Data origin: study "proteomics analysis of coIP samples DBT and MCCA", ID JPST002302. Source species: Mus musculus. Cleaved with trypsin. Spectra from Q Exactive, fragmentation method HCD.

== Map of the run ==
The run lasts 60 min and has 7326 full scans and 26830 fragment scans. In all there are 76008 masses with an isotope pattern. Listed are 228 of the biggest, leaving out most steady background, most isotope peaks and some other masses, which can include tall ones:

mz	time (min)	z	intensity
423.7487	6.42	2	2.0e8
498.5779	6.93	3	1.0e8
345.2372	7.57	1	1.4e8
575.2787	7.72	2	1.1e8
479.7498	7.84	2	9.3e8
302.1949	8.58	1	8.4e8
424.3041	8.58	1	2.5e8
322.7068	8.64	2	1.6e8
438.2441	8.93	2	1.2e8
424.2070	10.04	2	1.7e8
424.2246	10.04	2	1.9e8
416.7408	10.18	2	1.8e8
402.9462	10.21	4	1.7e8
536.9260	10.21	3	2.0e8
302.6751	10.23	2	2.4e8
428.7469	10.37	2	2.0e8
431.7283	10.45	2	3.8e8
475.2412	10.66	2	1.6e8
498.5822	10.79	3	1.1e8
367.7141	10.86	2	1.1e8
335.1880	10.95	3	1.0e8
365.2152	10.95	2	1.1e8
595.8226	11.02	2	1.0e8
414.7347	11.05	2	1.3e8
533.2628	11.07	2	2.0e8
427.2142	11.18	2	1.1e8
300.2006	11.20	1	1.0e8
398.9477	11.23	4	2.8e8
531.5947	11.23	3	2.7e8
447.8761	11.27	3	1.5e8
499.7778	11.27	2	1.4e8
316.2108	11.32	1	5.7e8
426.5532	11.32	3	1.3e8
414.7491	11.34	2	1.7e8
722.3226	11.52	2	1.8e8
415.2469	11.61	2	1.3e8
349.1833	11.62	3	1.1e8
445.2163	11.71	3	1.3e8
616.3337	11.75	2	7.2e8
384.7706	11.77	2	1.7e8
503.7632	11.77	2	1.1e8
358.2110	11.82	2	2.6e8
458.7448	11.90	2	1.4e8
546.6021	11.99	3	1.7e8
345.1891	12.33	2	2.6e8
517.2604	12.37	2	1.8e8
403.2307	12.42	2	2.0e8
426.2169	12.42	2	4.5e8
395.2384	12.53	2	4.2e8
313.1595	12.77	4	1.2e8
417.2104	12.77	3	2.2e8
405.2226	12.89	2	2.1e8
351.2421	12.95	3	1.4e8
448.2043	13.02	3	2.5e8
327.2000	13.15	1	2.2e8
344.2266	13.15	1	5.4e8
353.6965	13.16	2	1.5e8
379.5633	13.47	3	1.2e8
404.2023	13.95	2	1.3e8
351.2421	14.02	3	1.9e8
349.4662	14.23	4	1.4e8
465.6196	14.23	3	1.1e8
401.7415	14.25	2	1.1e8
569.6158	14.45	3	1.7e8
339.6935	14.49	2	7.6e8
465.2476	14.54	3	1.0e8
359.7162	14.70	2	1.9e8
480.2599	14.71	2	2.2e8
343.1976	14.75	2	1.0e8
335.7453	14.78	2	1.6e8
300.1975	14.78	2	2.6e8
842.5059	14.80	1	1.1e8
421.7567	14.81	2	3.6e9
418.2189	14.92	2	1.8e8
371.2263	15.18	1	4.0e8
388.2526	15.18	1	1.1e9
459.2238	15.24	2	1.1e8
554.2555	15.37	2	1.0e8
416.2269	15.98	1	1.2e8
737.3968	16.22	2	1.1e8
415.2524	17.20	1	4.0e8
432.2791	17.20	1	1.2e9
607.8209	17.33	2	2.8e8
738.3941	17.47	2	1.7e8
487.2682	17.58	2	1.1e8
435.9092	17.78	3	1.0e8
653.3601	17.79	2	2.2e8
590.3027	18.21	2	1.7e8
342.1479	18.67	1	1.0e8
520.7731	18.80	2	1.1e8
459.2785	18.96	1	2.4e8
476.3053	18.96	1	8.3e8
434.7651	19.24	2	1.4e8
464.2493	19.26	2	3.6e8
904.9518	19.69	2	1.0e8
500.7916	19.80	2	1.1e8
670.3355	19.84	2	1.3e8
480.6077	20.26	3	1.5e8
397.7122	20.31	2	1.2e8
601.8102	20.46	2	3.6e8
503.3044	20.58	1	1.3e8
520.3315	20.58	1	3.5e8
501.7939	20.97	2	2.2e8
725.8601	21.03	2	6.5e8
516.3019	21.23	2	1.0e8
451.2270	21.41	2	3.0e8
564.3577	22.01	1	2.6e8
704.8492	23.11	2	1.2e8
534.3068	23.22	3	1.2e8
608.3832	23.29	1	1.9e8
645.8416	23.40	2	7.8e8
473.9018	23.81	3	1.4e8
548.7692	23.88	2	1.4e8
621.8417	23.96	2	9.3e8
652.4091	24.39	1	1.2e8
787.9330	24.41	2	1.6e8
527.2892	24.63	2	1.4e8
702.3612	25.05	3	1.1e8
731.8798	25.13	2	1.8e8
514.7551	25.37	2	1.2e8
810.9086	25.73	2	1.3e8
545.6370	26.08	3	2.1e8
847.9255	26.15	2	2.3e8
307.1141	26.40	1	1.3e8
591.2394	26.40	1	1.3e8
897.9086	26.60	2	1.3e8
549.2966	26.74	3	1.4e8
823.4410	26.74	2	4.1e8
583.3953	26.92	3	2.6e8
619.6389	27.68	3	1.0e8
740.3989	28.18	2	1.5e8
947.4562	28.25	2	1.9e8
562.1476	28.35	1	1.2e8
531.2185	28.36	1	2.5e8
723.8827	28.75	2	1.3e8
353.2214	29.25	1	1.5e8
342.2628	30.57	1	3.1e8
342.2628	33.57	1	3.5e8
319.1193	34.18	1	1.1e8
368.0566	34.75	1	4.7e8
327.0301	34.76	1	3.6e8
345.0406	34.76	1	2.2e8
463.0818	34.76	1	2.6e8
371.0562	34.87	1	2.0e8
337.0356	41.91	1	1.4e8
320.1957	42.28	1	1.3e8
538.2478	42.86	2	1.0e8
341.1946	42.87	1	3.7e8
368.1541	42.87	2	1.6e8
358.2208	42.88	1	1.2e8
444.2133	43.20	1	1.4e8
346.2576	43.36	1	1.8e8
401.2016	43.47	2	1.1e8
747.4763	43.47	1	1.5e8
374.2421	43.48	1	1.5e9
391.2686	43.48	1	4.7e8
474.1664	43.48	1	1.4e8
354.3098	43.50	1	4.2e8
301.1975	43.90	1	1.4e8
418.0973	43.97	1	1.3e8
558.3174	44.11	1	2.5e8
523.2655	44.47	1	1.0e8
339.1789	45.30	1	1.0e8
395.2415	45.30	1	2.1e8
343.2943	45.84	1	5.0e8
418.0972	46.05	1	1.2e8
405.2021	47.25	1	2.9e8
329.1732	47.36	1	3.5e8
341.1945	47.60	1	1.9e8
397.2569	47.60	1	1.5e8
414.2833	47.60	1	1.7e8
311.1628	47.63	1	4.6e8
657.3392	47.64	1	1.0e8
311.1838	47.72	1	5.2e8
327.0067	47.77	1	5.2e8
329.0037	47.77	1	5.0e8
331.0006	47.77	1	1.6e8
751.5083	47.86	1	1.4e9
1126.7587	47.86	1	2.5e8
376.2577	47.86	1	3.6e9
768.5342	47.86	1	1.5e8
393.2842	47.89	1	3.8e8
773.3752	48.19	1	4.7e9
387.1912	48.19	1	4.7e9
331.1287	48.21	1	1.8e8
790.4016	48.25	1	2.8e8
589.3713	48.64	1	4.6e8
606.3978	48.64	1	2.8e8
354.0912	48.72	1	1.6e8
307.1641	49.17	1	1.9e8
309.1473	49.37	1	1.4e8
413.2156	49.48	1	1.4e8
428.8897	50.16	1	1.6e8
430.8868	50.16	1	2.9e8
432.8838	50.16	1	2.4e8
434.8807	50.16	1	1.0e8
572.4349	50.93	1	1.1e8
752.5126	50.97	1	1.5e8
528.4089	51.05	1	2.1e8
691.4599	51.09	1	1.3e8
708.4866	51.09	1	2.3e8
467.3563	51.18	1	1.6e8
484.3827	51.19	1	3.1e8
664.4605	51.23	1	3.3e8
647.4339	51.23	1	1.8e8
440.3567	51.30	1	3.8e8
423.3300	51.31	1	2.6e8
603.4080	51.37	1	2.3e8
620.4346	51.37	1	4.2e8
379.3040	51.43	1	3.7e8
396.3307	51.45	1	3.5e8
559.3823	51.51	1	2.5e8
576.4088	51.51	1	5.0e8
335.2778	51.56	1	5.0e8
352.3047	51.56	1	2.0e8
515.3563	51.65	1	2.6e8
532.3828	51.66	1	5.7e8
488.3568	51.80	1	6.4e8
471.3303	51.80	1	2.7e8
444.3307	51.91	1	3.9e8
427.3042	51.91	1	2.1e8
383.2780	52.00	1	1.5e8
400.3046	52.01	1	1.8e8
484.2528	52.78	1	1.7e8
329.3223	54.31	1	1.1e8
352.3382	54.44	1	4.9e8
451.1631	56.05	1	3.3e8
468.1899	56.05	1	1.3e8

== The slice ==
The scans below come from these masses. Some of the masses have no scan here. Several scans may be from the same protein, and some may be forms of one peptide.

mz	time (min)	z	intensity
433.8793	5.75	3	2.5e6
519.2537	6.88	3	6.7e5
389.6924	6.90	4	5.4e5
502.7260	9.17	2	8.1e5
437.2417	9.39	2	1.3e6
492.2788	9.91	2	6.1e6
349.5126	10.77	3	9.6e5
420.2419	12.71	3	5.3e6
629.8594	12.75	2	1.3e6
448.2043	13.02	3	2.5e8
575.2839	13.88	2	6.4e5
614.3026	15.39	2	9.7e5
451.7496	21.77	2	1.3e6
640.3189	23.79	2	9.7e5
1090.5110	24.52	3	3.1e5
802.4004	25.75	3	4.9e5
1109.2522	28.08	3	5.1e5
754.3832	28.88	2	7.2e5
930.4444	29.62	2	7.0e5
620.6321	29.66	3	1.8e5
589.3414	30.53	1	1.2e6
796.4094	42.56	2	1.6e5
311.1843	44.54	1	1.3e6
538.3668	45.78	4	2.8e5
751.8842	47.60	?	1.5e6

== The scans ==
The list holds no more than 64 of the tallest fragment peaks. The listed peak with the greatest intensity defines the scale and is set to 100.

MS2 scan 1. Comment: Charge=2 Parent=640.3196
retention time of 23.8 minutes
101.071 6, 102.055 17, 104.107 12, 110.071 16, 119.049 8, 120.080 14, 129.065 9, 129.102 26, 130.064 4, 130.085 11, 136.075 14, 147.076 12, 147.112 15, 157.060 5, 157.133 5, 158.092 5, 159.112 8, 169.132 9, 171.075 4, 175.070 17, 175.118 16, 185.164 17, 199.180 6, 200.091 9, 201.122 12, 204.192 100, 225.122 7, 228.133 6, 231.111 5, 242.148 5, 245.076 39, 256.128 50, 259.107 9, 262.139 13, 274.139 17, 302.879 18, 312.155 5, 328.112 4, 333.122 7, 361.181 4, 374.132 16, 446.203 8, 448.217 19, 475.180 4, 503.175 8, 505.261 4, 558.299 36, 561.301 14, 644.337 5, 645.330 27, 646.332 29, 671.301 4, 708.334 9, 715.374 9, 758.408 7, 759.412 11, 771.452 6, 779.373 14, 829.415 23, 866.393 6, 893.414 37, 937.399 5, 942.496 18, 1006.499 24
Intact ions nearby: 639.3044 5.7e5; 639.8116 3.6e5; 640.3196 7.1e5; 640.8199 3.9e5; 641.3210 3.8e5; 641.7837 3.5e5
Proposed peptides:
- SSVINAM[Oxidation]LWDK | 0.99
Assigned peaks: 147.11: y1, 262.14: y2, 448.22: y3, 561.30: y4, 708.33: y5, 779.37: y6, 893.41: y7, 1006.50: y8, 175.07: b2, 274.14: b3, 129.10: y1-H2O, 130.09: y1-NH3, 644.34: y5-CH4SO, 715.37: y6-CH4SO, 829.42: y7-CH4SO, 942.50: y8-CH4SO, 157.06: b2-H2O, 256.13: b3-H2O, 147.08: a2, 333.12: int NAM[Oxidation], 446.20: int INAM[Oxidation]

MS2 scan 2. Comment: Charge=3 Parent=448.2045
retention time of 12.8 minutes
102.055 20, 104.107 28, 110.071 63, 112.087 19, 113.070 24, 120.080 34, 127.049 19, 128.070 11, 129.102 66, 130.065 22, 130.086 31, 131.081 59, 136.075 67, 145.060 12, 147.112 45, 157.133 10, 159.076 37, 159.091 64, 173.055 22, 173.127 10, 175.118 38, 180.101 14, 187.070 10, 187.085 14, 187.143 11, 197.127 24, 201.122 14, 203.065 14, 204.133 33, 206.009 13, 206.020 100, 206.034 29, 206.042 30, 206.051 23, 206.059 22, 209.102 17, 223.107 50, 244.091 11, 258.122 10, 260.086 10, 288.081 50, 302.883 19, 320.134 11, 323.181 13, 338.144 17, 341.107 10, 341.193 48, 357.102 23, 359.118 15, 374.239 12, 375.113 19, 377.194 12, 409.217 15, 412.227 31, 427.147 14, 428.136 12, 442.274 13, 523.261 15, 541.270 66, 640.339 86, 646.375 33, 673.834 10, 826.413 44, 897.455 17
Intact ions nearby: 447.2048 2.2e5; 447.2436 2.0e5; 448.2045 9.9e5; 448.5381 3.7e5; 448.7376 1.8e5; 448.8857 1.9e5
Proposed peptides: unidentified

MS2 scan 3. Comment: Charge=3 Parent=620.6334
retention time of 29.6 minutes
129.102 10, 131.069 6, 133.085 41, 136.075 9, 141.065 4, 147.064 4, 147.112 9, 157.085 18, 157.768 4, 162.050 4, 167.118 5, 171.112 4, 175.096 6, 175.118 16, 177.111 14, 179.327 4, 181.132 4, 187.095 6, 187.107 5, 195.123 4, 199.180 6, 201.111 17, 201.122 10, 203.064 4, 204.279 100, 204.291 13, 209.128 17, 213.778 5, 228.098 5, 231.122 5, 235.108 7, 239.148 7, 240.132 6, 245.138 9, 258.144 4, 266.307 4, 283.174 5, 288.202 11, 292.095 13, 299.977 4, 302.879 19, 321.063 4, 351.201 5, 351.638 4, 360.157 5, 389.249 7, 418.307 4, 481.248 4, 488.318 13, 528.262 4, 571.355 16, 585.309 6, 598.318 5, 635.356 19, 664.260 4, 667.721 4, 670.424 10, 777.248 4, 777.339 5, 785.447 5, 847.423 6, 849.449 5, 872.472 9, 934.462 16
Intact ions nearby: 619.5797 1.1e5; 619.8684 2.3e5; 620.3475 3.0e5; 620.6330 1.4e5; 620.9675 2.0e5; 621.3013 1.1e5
Proposed peptides:
- SGM[Oxidation]ISGLDFSDVM[Oxidation]VTIR | 0.90
Assigned peaks: 175.12: y1, 288.20: y2, 389.25: y3, 488.32: y4, 635.36: y5, 849.45: y7, 292.10: b3, 777.34: b8, 571.36: y5-CH4SO, 670.42: y6-CH4SO, 785.45: y7-CH4SO, 228.10: b3-CH4SO, 598.32: b7-CH4SO

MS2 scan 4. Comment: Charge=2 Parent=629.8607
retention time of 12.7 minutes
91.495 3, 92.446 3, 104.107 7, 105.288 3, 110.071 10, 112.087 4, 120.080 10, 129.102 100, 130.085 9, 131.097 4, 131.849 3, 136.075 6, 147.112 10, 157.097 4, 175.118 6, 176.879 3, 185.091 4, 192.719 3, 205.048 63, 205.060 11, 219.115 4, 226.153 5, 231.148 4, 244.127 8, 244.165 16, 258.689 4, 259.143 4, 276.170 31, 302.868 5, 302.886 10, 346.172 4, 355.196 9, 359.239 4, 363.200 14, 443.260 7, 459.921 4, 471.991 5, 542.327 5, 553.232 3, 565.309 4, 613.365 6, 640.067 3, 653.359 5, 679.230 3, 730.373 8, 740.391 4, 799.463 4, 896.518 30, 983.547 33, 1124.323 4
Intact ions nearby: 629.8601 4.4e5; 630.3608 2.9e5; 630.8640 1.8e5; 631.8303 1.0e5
Proposed peptides:
- FKSPSVAVAQPK | 0.99
Assigned peaks: 147.11: y1, 244.17: y2, 443.26: y4, 542.33: y5, 613.37: y6, 799.46: y8, 896.52: y9, 983.55: y10, 276.17: b2, 363.20: b3, 129.10: y1-H2O, 130.09: y1-NH3, 226.15: y2-H2O, 355.20: y3-NH3, 259.14: b2-NH3, 346.17: b3-NH3, 120.08: imm(F)

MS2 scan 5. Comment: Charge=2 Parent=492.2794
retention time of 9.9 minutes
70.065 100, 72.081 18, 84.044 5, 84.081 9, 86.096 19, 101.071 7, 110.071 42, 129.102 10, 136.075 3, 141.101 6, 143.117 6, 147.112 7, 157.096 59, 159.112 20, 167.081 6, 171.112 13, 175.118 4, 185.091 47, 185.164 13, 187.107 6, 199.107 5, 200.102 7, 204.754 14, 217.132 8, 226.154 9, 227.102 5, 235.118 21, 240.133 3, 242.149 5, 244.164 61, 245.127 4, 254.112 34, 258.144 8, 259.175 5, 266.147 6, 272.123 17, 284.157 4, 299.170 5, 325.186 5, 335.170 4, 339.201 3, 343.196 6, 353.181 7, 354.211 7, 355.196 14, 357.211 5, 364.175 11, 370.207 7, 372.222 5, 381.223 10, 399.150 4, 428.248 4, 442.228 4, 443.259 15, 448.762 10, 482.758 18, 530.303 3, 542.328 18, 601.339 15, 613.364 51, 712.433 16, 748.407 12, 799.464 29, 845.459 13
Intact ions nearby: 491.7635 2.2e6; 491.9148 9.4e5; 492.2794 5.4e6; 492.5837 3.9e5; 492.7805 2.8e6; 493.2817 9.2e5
Compared with scan 4, this peptide measures about 275.16 Da lighter. Recurring here: that scan's y1, y2, y4, y5, y6 and y8.
Proposed peptides:
- SPSVAVAQPK | 0.99
Assigned peaks: 147.11: y1, 244.16: y2, 372.22: y3, 443.26: y4, 542.33: y5, 613.36: y6, 712.43: y7, 799.46: y8, 448.76: y9++, 185.09: b2, 272.12: b3, 442.23: b5, 129.10: y1-H2O, 226.15: y2-H2O, 354.21: y3-H2O, 355.20: y3-NH3, 167.08: b2-H2O, 254.11: b3-H2O, 353.18: b4-H2O, 157.10: a2, 143.12: int VA-CO, 159.11: int SV-CO, 171.11: int VA, 187.11: int SV, 200.10: int AQ, 240.13: int SVA-H2O, 242.15: int AVA, 258.14: int SVA, 266.15: int PSV-H2O, 284.16: int PSV, 299.17: int VAQ, 357.21: int SVAV, 370.21: int AVAQ, 70.07: imm(P), 72.08: imm(V), 84.04: imm(Q-NH3), 84.08: imm(K-NH3), 101.07: imm(Q)

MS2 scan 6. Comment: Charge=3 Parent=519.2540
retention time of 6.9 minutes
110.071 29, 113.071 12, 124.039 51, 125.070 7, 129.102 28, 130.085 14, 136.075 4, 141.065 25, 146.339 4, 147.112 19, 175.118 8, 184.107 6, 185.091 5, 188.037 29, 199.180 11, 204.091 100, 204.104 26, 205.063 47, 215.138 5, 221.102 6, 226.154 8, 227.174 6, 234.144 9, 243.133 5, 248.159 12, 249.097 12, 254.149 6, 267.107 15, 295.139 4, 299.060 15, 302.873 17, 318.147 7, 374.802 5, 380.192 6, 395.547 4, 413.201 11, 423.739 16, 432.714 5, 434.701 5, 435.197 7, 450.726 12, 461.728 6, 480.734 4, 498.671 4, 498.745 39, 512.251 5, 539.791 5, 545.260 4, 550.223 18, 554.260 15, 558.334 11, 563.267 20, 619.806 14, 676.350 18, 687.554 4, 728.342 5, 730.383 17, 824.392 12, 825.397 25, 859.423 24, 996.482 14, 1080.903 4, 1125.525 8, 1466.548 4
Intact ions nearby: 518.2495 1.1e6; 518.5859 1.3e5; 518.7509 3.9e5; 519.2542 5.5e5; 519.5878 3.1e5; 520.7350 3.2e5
Proposed peptides:
- GM[Oxidation]IIEHEGDRPASK | 0.99
Assigned peaks: 147.11: y1, 234.14: y2, 558.33: y5, 730.38: y7, 859.42: y8, 996.48: y9, 498.75: y9++, 1125.53: y10, 563.27: y10++, 619.81: y11++, 676.35: y12++, 205.06: b2, 318.15: b3, 129.10: y1-H2O, 130.09: y1-NH3, 554.26: y10-H2O++, 141.07: b2-CH4SO, 254.15: b3-CH4SO, 380.19: int IEH, 110.07: imm(H)

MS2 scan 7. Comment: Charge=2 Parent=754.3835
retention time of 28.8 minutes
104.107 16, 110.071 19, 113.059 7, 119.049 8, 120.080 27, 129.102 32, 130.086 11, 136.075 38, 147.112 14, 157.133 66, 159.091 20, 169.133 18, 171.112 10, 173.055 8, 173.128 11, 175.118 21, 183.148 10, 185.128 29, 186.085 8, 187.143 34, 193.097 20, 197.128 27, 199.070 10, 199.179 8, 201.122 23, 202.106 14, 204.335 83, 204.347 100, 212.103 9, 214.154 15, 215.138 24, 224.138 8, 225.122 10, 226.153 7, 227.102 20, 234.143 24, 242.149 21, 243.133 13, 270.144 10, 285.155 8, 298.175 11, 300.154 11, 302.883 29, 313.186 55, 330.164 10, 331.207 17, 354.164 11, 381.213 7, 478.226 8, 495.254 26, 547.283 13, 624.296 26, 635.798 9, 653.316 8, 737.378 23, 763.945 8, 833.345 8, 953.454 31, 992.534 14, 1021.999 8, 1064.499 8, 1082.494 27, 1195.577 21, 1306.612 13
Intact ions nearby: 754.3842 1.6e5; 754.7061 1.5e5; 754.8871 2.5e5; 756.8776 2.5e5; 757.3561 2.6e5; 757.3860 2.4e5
Proposed peptides:
- AIQLESELENFSK | 0.99
Assigned peaks: 147.11: y1, 234.14: y2, 381.21: y3, 495.25: y4, 624.30: y5, 737.38: y6, 953.45: y8, 1082.49: y9, 1195.58: y10, 185.13: b2, 313.19: b3, 129.10: y1-H2O, 130.09: y1-NH3, 478.23: y4-NH3, 1306.61: y11-NH3, 653.32: y11-H2O++, 157.13: a2, 330.16: int LES, 120.08: imm(F)

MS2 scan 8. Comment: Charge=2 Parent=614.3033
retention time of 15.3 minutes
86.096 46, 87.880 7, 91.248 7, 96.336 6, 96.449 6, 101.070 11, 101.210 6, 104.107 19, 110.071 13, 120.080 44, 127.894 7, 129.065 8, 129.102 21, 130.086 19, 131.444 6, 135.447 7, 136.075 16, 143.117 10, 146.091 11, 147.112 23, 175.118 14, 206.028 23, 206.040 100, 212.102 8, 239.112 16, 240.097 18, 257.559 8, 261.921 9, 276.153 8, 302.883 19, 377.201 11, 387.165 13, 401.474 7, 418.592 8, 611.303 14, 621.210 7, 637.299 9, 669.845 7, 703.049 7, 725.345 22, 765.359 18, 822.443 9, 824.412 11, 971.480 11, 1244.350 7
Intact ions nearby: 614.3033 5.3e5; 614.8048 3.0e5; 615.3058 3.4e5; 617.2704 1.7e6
Proposed peptides:
- QQFVNYATEK | 0.99
Assigned peaks: 147.11: y1, 276.15: y2, 377.20: y3, 611.30: y5, 725.35: y6, 824.41: y7, 971.48: y8, 129.10: y1-H2O, 130.09: y1-NH3, 239.11: b2-H2O, 240.10: b2-NH3, 387.17: b3-NH3, 101.07: a1, 120.08: imm(F), 136.08: imm(Y)

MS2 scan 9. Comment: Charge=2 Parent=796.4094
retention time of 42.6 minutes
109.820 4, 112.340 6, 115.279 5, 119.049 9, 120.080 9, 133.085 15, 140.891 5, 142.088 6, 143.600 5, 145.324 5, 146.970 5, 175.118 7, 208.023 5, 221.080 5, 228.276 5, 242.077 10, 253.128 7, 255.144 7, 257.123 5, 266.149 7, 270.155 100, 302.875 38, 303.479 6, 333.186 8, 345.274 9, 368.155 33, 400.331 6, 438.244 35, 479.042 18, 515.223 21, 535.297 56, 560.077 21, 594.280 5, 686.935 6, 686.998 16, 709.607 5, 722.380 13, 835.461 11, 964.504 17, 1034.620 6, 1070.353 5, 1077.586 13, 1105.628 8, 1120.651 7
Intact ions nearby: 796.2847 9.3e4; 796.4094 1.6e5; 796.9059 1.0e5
Proposed peptides:
- [Gln->pyro-Glu]-QQQFLEIFLEGTR | 0.99
Assigned peaks: 175.12: y1, 333.19: y3, 722.38: y6, 835.46: y7, 964.50: y8, 1077.59: y9, 368.16: b3, 515.22: b4, 120.08: imm(F)

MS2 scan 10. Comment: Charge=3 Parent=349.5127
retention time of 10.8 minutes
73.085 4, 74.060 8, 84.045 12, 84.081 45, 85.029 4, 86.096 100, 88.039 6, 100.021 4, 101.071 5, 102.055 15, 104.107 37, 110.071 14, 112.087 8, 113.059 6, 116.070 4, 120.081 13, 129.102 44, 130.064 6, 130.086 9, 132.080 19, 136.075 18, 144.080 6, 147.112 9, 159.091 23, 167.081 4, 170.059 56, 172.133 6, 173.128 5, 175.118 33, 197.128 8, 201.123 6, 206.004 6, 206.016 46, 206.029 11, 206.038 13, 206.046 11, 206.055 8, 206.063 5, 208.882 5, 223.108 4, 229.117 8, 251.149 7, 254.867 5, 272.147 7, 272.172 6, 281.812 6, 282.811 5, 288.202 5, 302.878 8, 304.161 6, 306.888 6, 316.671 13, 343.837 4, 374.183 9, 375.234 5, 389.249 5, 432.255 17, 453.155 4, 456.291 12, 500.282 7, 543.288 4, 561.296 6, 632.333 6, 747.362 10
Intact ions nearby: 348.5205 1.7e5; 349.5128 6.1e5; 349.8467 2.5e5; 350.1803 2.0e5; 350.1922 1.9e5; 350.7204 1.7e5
Proposed peptides:
- WIDAEKER | 0.99
Assigned peaks: 175.12: y1, 304.16: y2, 432.26: y3, 561.30: y4, 632.33: y5, 316.67: y5++, 747.36: y6, 374.18: y6++, 543.29: y4-H2O, 272.15: y4-H2O++, 272.17: a2, 343.84: parent-NH3+++, 84.05: imm(E-H2O), 84.08: imm(K-NH3), 86.10: imm(L/I), 88.04: imm(D), 102.06: imm(E), 112.09: imm(R-NH3), 159.09: imm(W)

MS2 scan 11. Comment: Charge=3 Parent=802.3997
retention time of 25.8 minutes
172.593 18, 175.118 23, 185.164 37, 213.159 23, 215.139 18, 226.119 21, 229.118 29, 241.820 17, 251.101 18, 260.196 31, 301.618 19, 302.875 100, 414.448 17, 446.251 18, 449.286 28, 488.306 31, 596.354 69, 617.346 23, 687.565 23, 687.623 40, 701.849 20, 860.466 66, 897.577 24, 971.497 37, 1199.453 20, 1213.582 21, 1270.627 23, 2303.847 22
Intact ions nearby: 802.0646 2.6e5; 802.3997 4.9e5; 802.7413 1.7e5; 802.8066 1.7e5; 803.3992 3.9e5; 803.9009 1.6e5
Proposed peptides:
- VLVHFPPGDSYGM[Oxidation]QGSVEEVLK isolated at M+1 | 0.60
- VLVHFPP[Oxidation]GDSYGMQGSVEEVLK isolated at M+1 | 0.25
The peaks do not settle the modification site.
Assigned peaks (top candidate): 260.20: y2, 488.31: y4, 617.35: y5, 860.47: y8, 213.16: b2, 449.29: b4, 596.35: b5, 971.50: y9-NH3, 185.16: a2, 229.12: int VE, 251.10: int SY

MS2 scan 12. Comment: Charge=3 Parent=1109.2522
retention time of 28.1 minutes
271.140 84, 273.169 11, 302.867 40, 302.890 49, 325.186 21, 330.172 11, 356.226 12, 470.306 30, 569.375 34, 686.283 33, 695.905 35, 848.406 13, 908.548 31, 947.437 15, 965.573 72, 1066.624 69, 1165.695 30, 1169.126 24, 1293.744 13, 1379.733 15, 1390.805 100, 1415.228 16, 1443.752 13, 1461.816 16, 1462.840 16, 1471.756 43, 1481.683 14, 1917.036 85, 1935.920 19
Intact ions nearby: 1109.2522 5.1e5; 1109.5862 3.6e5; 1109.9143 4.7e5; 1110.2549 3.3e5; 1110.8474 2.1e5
Proposed peptides:
- GVNIGGAGSYIYEKPQTEAPQVTGPIEVPVVR | 0.90
Assigned peaks: 470.31: y4, 569.38: y5, 908.55: y8, 965.57: y9, 1066.62: y10, 1165.70: y11, 1293.74: y12, 1390.81: y13, 695.91: y13++, 1461.82: y14, 1917.04: y18, 1169.13: y21++, 1471.76: y28++, 271.14: b3, 1935.92: b19, 356.23: y3-NH3, 325.19: int PQV

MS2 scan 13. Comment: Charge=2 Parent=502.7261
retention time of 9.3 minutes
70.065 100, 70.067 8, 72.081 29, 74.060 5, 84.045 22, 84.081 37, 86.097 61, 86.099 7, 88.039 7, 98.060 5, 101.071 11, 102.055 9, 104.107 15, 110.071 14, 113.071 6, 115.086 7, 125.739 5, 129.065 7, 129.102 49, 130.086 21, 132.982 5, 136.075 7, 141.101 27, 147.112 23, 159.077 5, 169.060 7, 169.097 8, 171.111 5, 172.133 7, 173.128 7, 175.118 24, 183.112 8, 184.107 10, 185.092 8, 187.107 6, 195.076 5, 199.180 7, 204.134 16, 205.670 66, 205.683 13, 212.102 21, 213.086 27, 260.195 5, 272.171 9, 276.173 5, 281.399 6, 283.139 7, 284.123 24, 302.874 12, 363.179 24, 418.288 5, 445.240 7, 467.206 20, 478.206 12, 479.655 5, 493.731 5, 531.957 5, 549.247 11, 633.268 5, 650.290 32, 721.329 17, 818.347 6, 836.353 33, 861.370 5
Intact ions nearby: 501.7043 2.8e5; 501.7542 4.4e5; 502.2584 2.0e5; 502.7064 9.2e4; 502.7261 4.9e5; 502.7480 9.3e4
Proposed peptides:
- APDATADMGR | 0.99
Assigned peaks: 175.12: y1, 363.18: y3, 478.21: y4, 549.25: y5, 650.29: y6, 721.33: y7, 836.35: y8, 467.21: y9++, 169.10: b2, 284.12: b3, 633.27: y6-NH3, 818.35: y8-H2O, 141.10: a2, 70.07: imm(P), 74.06: imm(T), 88.04: imm(D)

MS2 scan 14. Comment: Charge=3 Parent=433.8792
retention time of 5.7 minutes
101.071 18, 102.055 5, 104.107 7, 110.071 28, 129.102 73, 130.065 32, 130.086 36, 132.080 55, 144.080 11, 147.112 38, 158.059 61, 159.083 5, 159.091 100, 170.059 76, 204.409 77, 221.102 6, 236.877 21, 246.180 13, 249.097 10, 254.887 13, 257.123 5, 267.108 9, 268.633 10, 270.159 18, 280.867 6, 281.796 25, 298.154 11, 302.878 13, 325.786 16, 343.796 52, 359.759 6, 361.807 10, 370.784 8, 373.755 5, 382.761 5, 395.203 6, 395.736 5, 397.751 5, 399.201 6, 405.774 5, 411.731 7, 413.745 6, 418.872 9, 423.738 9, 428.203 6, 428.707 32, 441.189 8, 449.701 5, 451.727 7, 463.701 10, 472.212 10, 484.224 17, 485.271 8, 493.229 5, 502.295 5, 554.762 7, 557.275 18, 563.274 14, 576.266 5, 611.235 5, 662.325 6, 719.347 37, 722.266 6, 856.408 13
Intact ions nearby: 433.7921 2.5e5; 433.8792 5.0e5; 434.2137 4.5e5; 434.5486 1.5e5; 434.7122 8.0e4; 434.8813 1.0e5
Proposed peptides:
- WKEHGC[Carbamidomethyl]QQVK | 0.99
Assigned peaks: 147.11: y1, 246.18: y2, 502.30: y4, 662.33: y5, 719.35: y6, 856.41: y7, 428.71: y7++, 493.23: y8++, 557.28: y9++, 463.70: b7++, 129.10: y1-H2O, 130.09: y1-NH3, 485.27: y4-NH3, 484.22: y8-H2O++, 298.15: b2-NH3, 563.27: b4-H2O, 428.20: parent-NH3+++, 395.20: int KEH, 101.07: imm(Q), 102.06: imm(E), 110.07: imm(H), 159.09: imm(W)

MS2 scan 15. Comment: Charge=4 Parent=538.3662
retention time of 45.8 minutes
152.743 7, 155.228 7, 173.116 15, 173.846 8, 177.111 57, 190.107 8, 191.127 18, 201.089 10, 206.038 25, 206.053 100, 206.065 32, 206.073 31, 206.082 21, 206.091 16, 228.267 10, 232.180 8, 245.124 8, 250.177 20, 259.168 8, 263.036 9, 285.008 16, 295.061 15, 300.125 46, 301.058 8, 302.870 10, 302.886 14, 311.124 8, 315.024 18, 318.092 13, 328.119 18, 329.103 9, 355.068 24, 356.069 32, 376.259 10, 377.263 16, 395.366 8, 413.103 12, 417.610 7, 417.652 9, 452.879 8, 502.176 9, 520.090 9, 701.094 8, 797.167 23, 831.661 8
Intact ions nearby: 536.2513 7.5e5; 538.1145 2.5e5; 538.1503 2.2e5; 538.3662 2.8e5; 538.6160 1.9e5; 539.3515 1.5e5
Proposed peptides: not identified

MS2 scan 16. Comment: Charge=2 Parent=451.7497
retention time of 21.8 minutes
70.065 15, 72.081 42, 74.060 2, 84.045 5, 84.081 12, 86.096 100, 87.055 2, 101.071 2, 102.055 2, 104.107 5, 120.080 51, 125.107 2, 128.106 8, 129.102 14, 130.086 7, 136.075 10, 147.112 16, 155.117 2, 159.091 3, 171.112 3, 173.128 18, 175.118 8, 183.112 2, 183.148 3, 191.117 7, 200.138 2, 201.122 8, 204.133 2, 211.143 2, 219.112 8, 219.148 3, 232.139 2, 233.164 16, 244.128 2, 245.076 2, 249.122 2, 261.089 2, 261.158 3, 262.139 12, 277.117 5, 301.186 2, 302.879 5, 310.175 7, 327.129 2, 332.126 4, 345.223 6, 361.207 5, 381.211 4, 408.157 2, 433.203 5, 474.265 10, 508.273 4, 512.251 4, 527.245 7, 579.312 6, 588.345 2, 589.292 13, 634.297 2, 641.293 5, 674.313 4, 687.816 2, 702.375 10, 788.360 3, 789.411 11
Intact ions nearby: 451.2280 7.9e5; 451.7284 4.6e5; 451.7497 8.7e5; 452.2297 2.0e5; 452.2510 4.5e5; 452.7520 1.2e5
Proposed peptides:
- LSLDELGR | 0.99
Assigned peaks: 175.12: y1, 232.14: y2, 345.22: y3, 474.27: y4, 589.29: y5, 702.38: y6, 789.41: y7, 201.12: b2, 183.11: b2-H2O, 173.13: a2, 84.05: imm(E-H2O), 86.10: imm(L/I), 102.06: imm(E)
Probable second peptide in the scan: LFEMAYK [z=2] - 147.11: y1, 261.16: b2, 310.18: y2, 381.21: y3, 512.25: y4, 641.29: y5, 788.36: y6

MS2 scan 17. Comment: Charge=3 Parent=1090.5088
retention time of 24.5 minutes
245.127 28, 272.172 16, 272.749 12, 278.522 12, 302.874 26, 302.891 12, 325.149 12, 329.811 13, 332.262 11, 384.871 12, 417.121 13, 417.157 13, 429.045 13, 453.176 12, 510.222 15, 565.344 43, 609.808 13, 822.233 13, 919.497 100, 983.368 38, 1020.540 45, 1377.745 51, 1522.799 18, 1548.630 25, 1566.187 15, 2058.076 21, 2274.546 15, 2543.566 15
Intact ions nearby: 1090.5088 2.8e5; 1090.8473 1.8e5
Proposed peptides:
- FSM[Oxidation]AIPSHEDSGSGEPTGSPFLTPEQPPVPR isolated at M+2 | 0.60
- something unlisted | 0.40
Assigned peaks: 272.17: y2, 565.34: y5, 919.50: y8, 1020.54: y9, 1377.75: y12, 453.18: b4, 1548.63: b15, 245.13: int PF

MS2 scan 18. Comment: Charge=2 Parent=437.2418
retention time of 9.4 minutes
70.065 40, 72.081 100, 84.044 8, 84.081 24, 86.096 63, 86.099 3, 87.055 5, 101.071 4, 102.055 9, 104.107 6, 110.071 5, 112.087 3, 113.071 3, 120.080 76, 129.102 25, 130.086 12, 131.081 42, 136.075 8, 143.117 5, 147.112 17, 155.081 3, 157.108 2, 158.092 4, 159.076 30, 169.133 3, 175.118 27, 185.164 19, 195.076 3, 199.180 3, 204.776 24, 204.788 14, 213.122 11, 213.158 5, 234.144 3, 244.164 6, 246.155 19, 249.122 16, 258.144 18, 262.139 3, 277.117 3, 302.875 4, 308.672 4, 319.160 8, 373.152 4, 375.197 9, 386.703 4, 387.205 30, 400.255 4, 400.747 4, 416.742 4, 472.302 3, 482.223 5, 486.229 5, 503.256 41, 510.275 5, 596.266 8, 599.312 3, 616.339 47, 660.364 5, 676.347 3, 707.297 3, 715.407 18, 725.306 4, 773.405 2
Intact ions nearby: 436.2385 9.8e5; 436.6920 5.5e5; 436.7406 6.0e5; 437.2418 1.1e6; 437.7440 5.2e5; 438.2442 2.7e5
Proposed peptides:
- SAVLQEAR | 0.99
Assigned peaks: 175.12: y1, 246.16: y2, 375.20: y3, 503.26: y4, 616.34: y5, 308.67: y5++, 715.41: y6, 159.08: b2, 258.14: b3, 157.11: y1-H2O, 158.09: y1-NH3, 486.23: y4-NH3, 599.31: y5-NH3, 131.08: a2, 185.16: int VL-CO, 213.16: int VL, 72.08: imm(V), 84.04: imm(E-H2O), 86.10: imm(L/I), 101.07: imm(Q), 102.06: imm(E), 112.09: imm(R-NH3)
Probable second peptide in the scan: FENYGDK [z=2] - 147.11: y1, 262.14: y2, 277.12: b2, 319.16: y3, 482.22: y4, 596.27: y5, 725.31: y6

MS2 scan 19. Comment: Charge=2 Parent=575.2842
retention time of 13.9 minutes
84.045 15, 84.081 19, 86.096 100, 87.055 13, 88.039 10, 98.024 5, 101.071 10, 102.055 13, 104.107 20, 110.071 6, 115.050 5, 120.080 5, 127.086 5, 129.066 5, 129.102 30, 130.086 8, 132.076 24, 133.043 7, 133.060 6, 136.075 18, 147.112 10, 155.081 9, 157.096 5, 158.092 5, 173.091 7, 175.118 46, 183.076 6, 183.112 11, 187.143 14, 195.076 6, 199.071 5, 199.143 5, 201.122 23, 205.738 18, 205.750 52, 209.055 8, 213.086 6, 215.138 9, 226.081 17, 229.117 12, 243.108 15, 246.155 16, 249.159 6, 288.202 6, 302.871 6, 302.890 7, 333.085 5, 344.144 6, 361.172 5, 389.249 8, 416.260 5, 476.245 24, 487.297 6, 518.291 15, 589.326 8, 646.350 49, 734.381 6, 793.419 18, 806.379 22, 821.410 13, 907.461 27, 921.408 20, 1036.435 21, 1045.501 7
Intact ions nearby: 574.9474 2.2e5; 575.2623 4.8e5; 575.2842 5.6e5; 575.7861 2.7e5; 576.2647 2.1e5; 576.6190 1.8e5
Proposed peptides:
- NQNFQETLR | 0.99
Assigned peaks: 175.12: y1, 288.20: y2, 389.25: y3, 518.29: y4, 646.35: y5, 793.42: y6, 907.46: y7, 243.11: b2, 158.09: y1-NH3, 226.08: b2-NH3, 87.06: a1, 84.05: imm(E-H2O), 86.10: imm(L/I), 101.07: imm(Q), 102.06: imm(E), 120.08: imm(F)

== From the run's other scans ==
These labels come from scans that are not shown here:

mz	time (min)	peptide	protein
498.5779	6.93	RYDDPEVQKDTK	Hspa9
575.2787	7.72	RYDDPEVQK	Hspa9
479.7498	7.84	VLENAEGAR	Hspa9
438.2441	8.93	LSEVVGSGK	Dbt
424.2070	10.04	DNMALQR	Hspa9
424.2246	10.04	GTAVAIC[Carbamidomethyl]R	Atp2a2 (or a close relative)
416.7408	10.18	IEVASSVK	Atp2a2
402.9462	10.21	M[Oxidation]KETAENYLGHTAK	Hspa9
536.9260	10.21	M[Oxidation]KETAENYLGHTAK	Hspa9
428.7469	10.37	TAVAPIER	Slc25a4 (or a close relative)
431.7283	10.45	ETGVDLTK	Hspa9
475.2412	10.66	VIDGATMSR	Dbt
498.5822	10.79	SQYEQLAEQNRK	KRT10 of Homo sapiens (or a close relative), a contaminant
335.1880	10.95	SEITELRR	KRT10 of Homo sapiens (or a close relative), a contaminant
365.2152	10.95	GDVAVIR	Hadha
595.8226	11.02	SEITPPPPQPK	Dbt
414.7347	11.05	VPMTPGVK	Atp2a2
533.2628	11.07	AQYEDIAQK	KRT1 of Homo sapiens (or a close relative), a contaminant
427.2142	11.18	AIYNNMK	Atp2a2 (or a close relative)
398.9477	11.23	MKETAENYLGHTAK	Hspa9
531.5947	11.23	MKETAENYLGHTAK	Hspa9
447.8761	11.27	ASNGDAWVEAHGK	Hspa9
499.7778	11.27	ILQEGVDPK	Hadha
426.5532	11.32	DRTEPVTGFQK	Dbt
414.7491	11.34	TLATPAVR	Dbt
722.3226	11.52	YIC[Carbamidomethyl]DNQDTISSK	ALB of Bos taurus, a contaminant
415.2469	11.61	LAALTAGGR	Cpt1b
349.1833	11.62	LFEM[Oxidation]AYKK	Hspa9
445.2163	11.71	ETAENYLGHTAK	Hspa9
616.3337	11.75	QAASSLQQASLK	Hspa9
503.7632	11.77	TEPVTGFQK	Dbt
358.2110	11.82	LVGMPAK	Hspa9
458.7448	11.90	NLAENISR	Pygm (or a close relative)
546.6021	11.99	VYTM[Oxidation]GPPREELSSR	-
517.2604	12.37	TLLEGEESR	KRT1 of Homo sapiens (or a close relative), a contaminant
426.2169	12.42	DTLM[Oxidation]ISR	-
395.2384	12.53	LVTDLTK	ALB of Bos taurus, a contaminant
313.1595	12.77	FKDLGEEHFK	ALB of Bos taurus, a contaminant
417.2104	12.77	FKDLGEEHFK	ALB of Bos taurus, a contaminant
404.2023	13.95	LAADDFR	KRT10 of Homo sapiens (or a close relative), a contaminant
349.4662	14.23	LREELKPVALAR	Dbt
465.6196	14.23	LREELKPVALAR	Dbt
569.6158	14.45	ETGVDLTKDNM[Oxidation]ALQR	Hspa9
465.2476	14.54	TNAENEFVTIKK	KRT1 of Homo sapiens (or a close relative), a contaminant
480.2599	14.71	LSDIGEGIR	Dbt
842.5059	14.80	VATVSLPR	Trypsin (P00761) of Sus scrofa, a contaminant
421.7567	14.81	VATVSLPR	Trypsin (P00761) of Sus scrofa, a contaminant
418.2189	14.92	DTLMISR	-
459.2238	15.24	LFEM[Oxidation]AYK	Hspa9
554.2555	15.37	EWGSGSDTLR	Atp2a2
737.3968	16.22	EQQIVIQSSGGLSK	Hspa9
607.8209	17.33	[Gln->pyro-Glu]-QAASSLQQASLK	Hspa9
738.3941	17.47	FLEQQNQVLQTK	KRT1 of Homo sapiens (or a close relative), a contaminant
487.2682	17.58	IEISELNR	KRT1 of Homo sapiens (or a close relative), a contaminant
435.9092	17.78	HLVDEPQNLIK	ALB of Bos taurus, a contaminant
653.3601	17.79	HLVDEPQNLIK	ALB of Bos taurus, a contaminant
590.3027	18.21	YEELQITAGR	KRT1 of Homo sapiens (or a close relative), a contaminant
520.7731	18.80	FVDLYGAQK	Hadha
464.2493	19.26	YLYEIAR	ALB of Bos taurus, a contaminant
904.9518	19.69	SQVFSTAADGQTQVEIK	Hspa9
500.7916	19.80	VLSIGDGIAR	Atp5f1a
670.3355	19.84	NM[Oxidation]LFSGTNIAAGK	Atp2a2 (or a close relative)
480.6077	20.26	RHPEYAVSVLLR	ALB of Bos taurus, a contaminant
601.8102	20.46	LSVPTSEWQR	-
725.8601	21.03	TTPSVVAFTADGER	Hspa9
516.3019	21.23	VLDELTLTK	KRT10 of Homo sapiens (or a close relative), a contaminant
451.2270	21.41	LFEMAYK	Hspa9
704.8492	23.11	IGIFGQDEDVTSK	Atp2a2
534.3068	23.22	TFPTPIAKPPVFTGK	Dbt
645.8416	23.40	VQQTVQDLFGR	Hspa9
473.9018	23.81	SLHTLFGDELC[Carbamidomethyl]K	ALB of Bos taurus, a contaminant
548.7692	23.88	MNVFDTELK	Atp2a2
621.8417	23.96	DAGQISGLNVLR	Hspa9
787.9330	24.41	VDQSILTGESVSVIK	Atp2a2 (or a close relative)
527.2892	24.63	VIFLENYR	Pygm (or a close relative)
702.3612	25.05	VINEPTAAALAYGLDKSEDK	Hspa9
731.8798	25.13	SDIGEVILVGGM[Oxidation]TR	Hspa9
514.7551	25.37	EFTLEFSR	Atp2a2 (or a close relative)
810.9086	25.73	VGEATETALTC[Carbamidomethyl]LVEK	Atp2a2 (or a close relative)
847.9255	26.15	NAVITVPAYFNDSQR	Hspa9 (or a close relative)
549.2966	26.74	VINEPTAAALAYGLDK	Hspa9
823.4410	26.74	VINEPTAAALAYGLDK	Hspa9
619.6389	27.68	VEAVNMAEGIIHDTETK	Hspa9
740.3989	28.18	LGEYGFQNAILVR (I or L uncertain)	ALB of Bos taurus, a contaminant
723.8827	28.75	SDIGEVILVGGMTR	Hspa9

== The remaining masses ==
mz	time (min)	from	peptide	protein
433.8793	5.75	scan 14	WKEHGC[Carbamidomethyl]QQVK	Tgm2
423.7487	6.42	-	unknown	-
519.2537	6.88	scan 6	GM[Oxidation]IIEHEGDRPASK	Slc8a1
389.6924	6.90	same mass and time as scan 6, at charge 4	GM[Oxidation]IIEHEGDRPASK	Slc8a1
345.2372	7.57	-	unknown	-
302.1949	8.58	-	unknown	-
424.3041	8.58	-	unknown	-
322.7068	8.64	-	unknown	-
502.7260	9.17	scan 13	APDATADMGR	Man2c1
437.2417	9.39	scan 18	SAVLQEAR	Copg1 (or a close relative)
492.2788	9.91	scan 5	SPSVAVAQPK	Slc25a12
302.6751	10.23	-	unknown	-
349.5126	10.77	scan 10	WIDAEKER	Spg7
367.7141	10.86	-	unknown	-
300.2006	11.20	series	probably an ethoxylated polymer, in a series 44.026 Da apart in neutral mass	-
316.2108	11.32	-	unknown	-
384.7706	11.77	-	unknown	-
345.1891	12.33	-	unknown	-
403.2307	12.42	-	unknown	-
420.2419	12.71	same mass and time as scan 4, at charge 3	FKSPSVAVAQPK	Slc25a12
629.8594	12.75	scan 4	FKSPSVAVAQPK	Slc25a12
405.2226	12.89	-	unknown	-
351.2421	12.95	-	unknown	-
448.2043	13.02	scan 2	unknown	-
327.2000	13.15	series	probably an ethoxylated polymer, in a series 44.026 Da apart in neutral mass	-
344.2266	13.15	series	probably an ethoxylated polymer, in a series 44.026 Da apart in neutral mass	-
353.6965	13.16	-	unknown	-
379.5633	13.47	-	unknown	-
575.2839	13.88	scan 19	NQNFQETLR	Unc45b
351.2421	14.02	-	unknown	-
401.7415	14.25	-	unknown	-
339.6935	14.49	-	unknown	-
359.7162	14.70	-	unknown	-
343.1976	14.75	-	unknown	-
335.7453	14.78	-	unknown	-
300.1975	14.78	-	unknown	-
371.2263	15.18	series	probably an ethoxylated polymer, in a series 44.026 Da apart in neutral mass	-
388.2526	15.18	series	probably an ethoxylated polymer, in a series 44.026 Da apart in neutral mass	-
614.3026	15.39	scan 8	QQFVNYATEK	Mfn1
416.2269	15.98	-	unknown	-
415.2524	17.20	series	probably an ethoxylated polymer, in a series 44.026 Da apart in neutral mass	-
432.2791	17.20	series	probably an ethoxylated polymer, in a series 44.026 Da apart in neutral mass	-
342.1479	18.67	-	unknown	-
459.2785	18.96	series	probably an ethoxylated polymer, in a series 44.026 Da apart in neutral mass	-
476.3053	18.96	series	probably an ethoxylated polymer, in a series 44.026 Da apart in neutral mass	-
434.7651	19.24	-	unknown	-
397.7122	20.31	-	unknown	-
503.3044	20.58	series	probably an ethoxylated polymer, in a series 44.026 Da apart in neutral mass	-
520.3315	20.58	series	probably an ethoxylated polymer, in a series 44.026 Da apart in neutral mass	-
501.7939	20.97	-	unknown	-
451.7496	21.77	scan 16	LSLDELGR	Atp1a2
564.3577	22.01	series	probably an ethoxylated polymer, in a series 44.026 Da apart in neutral mass	-
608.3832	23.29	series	probably an ethoxylated polymer, in a series 44.026 Da apart in neutral mass	-
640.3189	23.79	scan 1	SSVINAM[Oxidation]LWDK	Mfn1
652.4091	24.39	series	probably an ethoxylated polymer, in a series 44.026 Da apart in neutral mass	-
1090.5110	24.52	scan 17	FSM[Oxidation]AIPSHEDSGSGEPTGSPFLTPEQPPVPR isolated at M+2 (uncertain)	Perm1, if the peptide is right
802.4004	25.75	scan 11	VLVHFPPGDSYGM[Oxidation]QGSVEEVLK isolated at M+1 (site uncertain)	Man2c1
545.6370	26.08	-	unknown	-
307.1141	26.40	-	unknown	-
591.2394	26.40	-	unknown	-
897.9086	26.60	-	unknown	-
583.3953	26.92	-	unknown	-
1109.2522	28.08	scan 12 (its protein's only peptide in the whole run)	GVNIGGAGSYIYEKPQTEAPQVTGPIEVPVVR	Crip2 (rests on one peptide)
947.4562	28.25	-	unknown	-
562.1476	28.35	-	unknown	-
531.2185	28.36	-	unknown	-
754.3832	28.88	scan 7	AIQLESELENFSK	a variant or close relative of Mfn1
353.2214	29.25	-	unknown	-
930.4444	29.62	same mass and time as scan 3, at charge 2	SGM[Oxidation]ISGLDFSDVM[Oxidation]VTIR	Slc25a12
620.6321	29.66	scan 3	SGM[Oxidation]ISGLDFSDVM[Oxidation]VTIR	Slc25a12
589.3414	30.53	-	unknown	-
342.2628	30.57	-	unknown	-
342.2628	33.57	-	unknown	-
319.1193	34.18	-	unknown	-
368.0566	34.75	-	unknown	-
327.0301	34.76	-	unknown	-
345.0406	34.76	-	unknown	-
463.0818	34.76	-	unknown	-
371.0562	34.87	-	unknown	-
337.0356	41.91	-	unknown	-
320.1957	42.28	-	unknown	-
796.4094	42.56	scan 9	[Gln->pyro-Glu]-QQQFLEIFLEGTR	Gpam
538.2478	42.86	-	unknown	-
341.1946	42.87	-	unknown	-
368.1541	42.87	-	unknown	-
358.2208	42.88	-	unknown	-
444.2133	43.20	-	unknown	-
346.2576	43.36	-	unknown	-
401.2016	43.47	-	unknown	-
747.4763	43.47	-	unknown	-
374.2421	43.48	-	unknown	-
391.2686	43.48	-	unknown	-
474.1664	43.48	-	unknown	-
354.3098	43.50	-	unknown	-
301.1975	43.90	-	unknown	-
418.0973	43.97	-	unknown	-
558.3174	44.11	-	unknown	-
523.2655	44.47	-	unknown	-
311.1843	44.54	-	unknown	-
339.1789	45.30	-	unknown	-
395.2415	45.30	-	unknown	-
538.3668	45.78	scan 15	unknown	-
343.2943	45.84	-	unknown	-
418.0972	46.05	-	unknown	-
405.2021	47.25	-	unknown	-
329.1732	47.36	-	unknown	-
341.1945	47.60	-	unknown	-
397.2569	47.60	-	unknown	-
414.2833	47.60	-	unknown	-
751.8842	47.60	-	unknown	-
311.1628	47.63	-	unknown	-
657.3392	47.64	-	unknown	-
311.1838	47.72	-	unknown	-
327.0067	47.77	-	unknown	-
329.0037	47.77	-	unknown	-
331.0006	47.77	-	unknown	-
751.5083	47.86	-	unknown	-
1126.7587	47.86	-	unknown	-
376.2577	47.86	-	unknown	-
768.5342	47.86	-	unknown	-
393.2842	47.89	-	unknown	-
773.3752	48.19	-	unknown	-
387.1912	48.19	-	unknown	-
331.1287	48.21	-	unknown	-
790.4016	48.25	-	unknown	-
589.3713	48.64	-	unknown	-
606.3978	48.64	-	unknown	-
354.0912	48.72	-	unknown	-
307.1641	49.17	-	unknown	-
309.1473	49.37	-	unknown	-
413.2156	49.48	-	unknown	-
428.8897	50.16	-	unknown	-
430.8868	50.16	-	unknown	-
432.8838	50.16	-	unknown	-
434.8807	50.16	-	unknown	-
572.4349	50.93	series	probably an ethoxylated polymer, in a series 44.026 Da apart in neutral mass	-
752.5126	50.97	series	probably an ethoxylated polymer, in a series 44.026 Da apart in neutral mass	-
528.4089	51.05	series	probably an ethoxylated polymer, in a series 44.026 Da apart in neutral mass	-
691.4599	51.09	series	probably an ethoxylated polymer, in a series 44.026 Da apart in neutral mass	-
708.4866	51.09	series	probably an ethoxylated polymer, in a series 44.026 Da apart in neutral mass	-
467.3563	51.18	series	probably an ethoxylated polymer, in a series 44.026 Da apart in neutral mass	-
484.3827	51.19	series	probably an ethoxylated polymer, in a series 44.026 Da apart in neutral mass	-
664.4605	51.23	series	probably an ethoxylated polymer, in a series 44.026 Da apart in neutral mass	-
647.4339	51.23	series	probably an ethoxylated polymer, in a series 44.026 Da apart in neutral mass	-
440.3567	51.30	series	probably an ethoxylated polymer, in a series 44.026 Da apart in neutral mass	-
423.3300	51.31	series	probably an ethoxylated polymer, in a series 44.026 Da apart in neutral mass	-
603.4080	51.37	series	probably an ethoxylated polymer, in a series 44.026 Da apart in neutral mass	-
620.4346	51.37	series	probably an ethoxylated polymer, in a series 44.026 Da apart in neutral mass	-
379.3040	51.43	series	probably an ethoxylated polymer, in a series 44.026 Da apart in neutral mass	-
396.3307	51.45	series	probably an ethoxylated polymer, in a series 44.026 Da apart in neutral mass	-
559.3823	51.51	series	probably an ethoxylated polymer, in a series 44.026 Da apart in neutral mass	-
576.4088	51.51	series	probably an ethoxylated polymer, in a series 44.026 Da apart in neutral mass	-
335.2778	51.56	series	probably an ethoxylated polymer, in a series 44.026 Da apart in neutral mass	-
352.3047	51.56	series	probably an ethoxylated polymer, in a series 44.026 Da apart in neutral mass	-
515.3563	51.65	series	probably an ethoxylated polymer, in a series 44.026 Da apart in neutral mass	-
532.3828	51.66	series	probably an ethoxylated polymer, in a series 44.026 Da apart in neutral mass	-
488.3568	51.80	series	probably an ethoxylated polymer, in a series 44.026 Da apart in neutral mass	-
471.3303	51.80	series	probably an ethoxylated polymer, in a series 44.026 Da apart in neutral mass	-
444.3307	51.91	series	probably an ethoxylated polymer, in a series 44.026 Da apart in neutral mass	-
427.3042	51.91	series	probably an ethoxylated polymer, in a series 44.026 Da apart in neutral mass	-
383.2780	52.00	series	probably an ethoxylated polymer, in a series 44.026 Da apart in neutral mass	-
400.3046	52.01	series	probably an ethoxylated polymer, in a series 44.026 Da apart in neutral mass	-
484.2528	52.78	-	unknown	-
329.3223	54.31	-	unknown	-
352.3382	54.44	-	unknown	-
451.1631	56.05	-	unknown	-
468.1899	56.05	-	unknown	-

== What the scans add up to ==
- Scans 1, 7 and 8: 3 peptides of Mitofusin-1 (Mfn1, Q811U4) or of its close relatives.
- Scans 3, 4 and 5: 3 peptides of Electrogenic aspartate/glutamate antiporter SLC25A12, mitochondrial (Slc25a12, Q8BH59). These scans cover residues 174-190 and 660-671 of its 677 residues.
- Scans 11 and 13: 2 peptides of Alpha-mannosidase 2C1 (Man2c1, Q91W89). These scans cover residues 419-440 and 891-900 of its 1039 residues.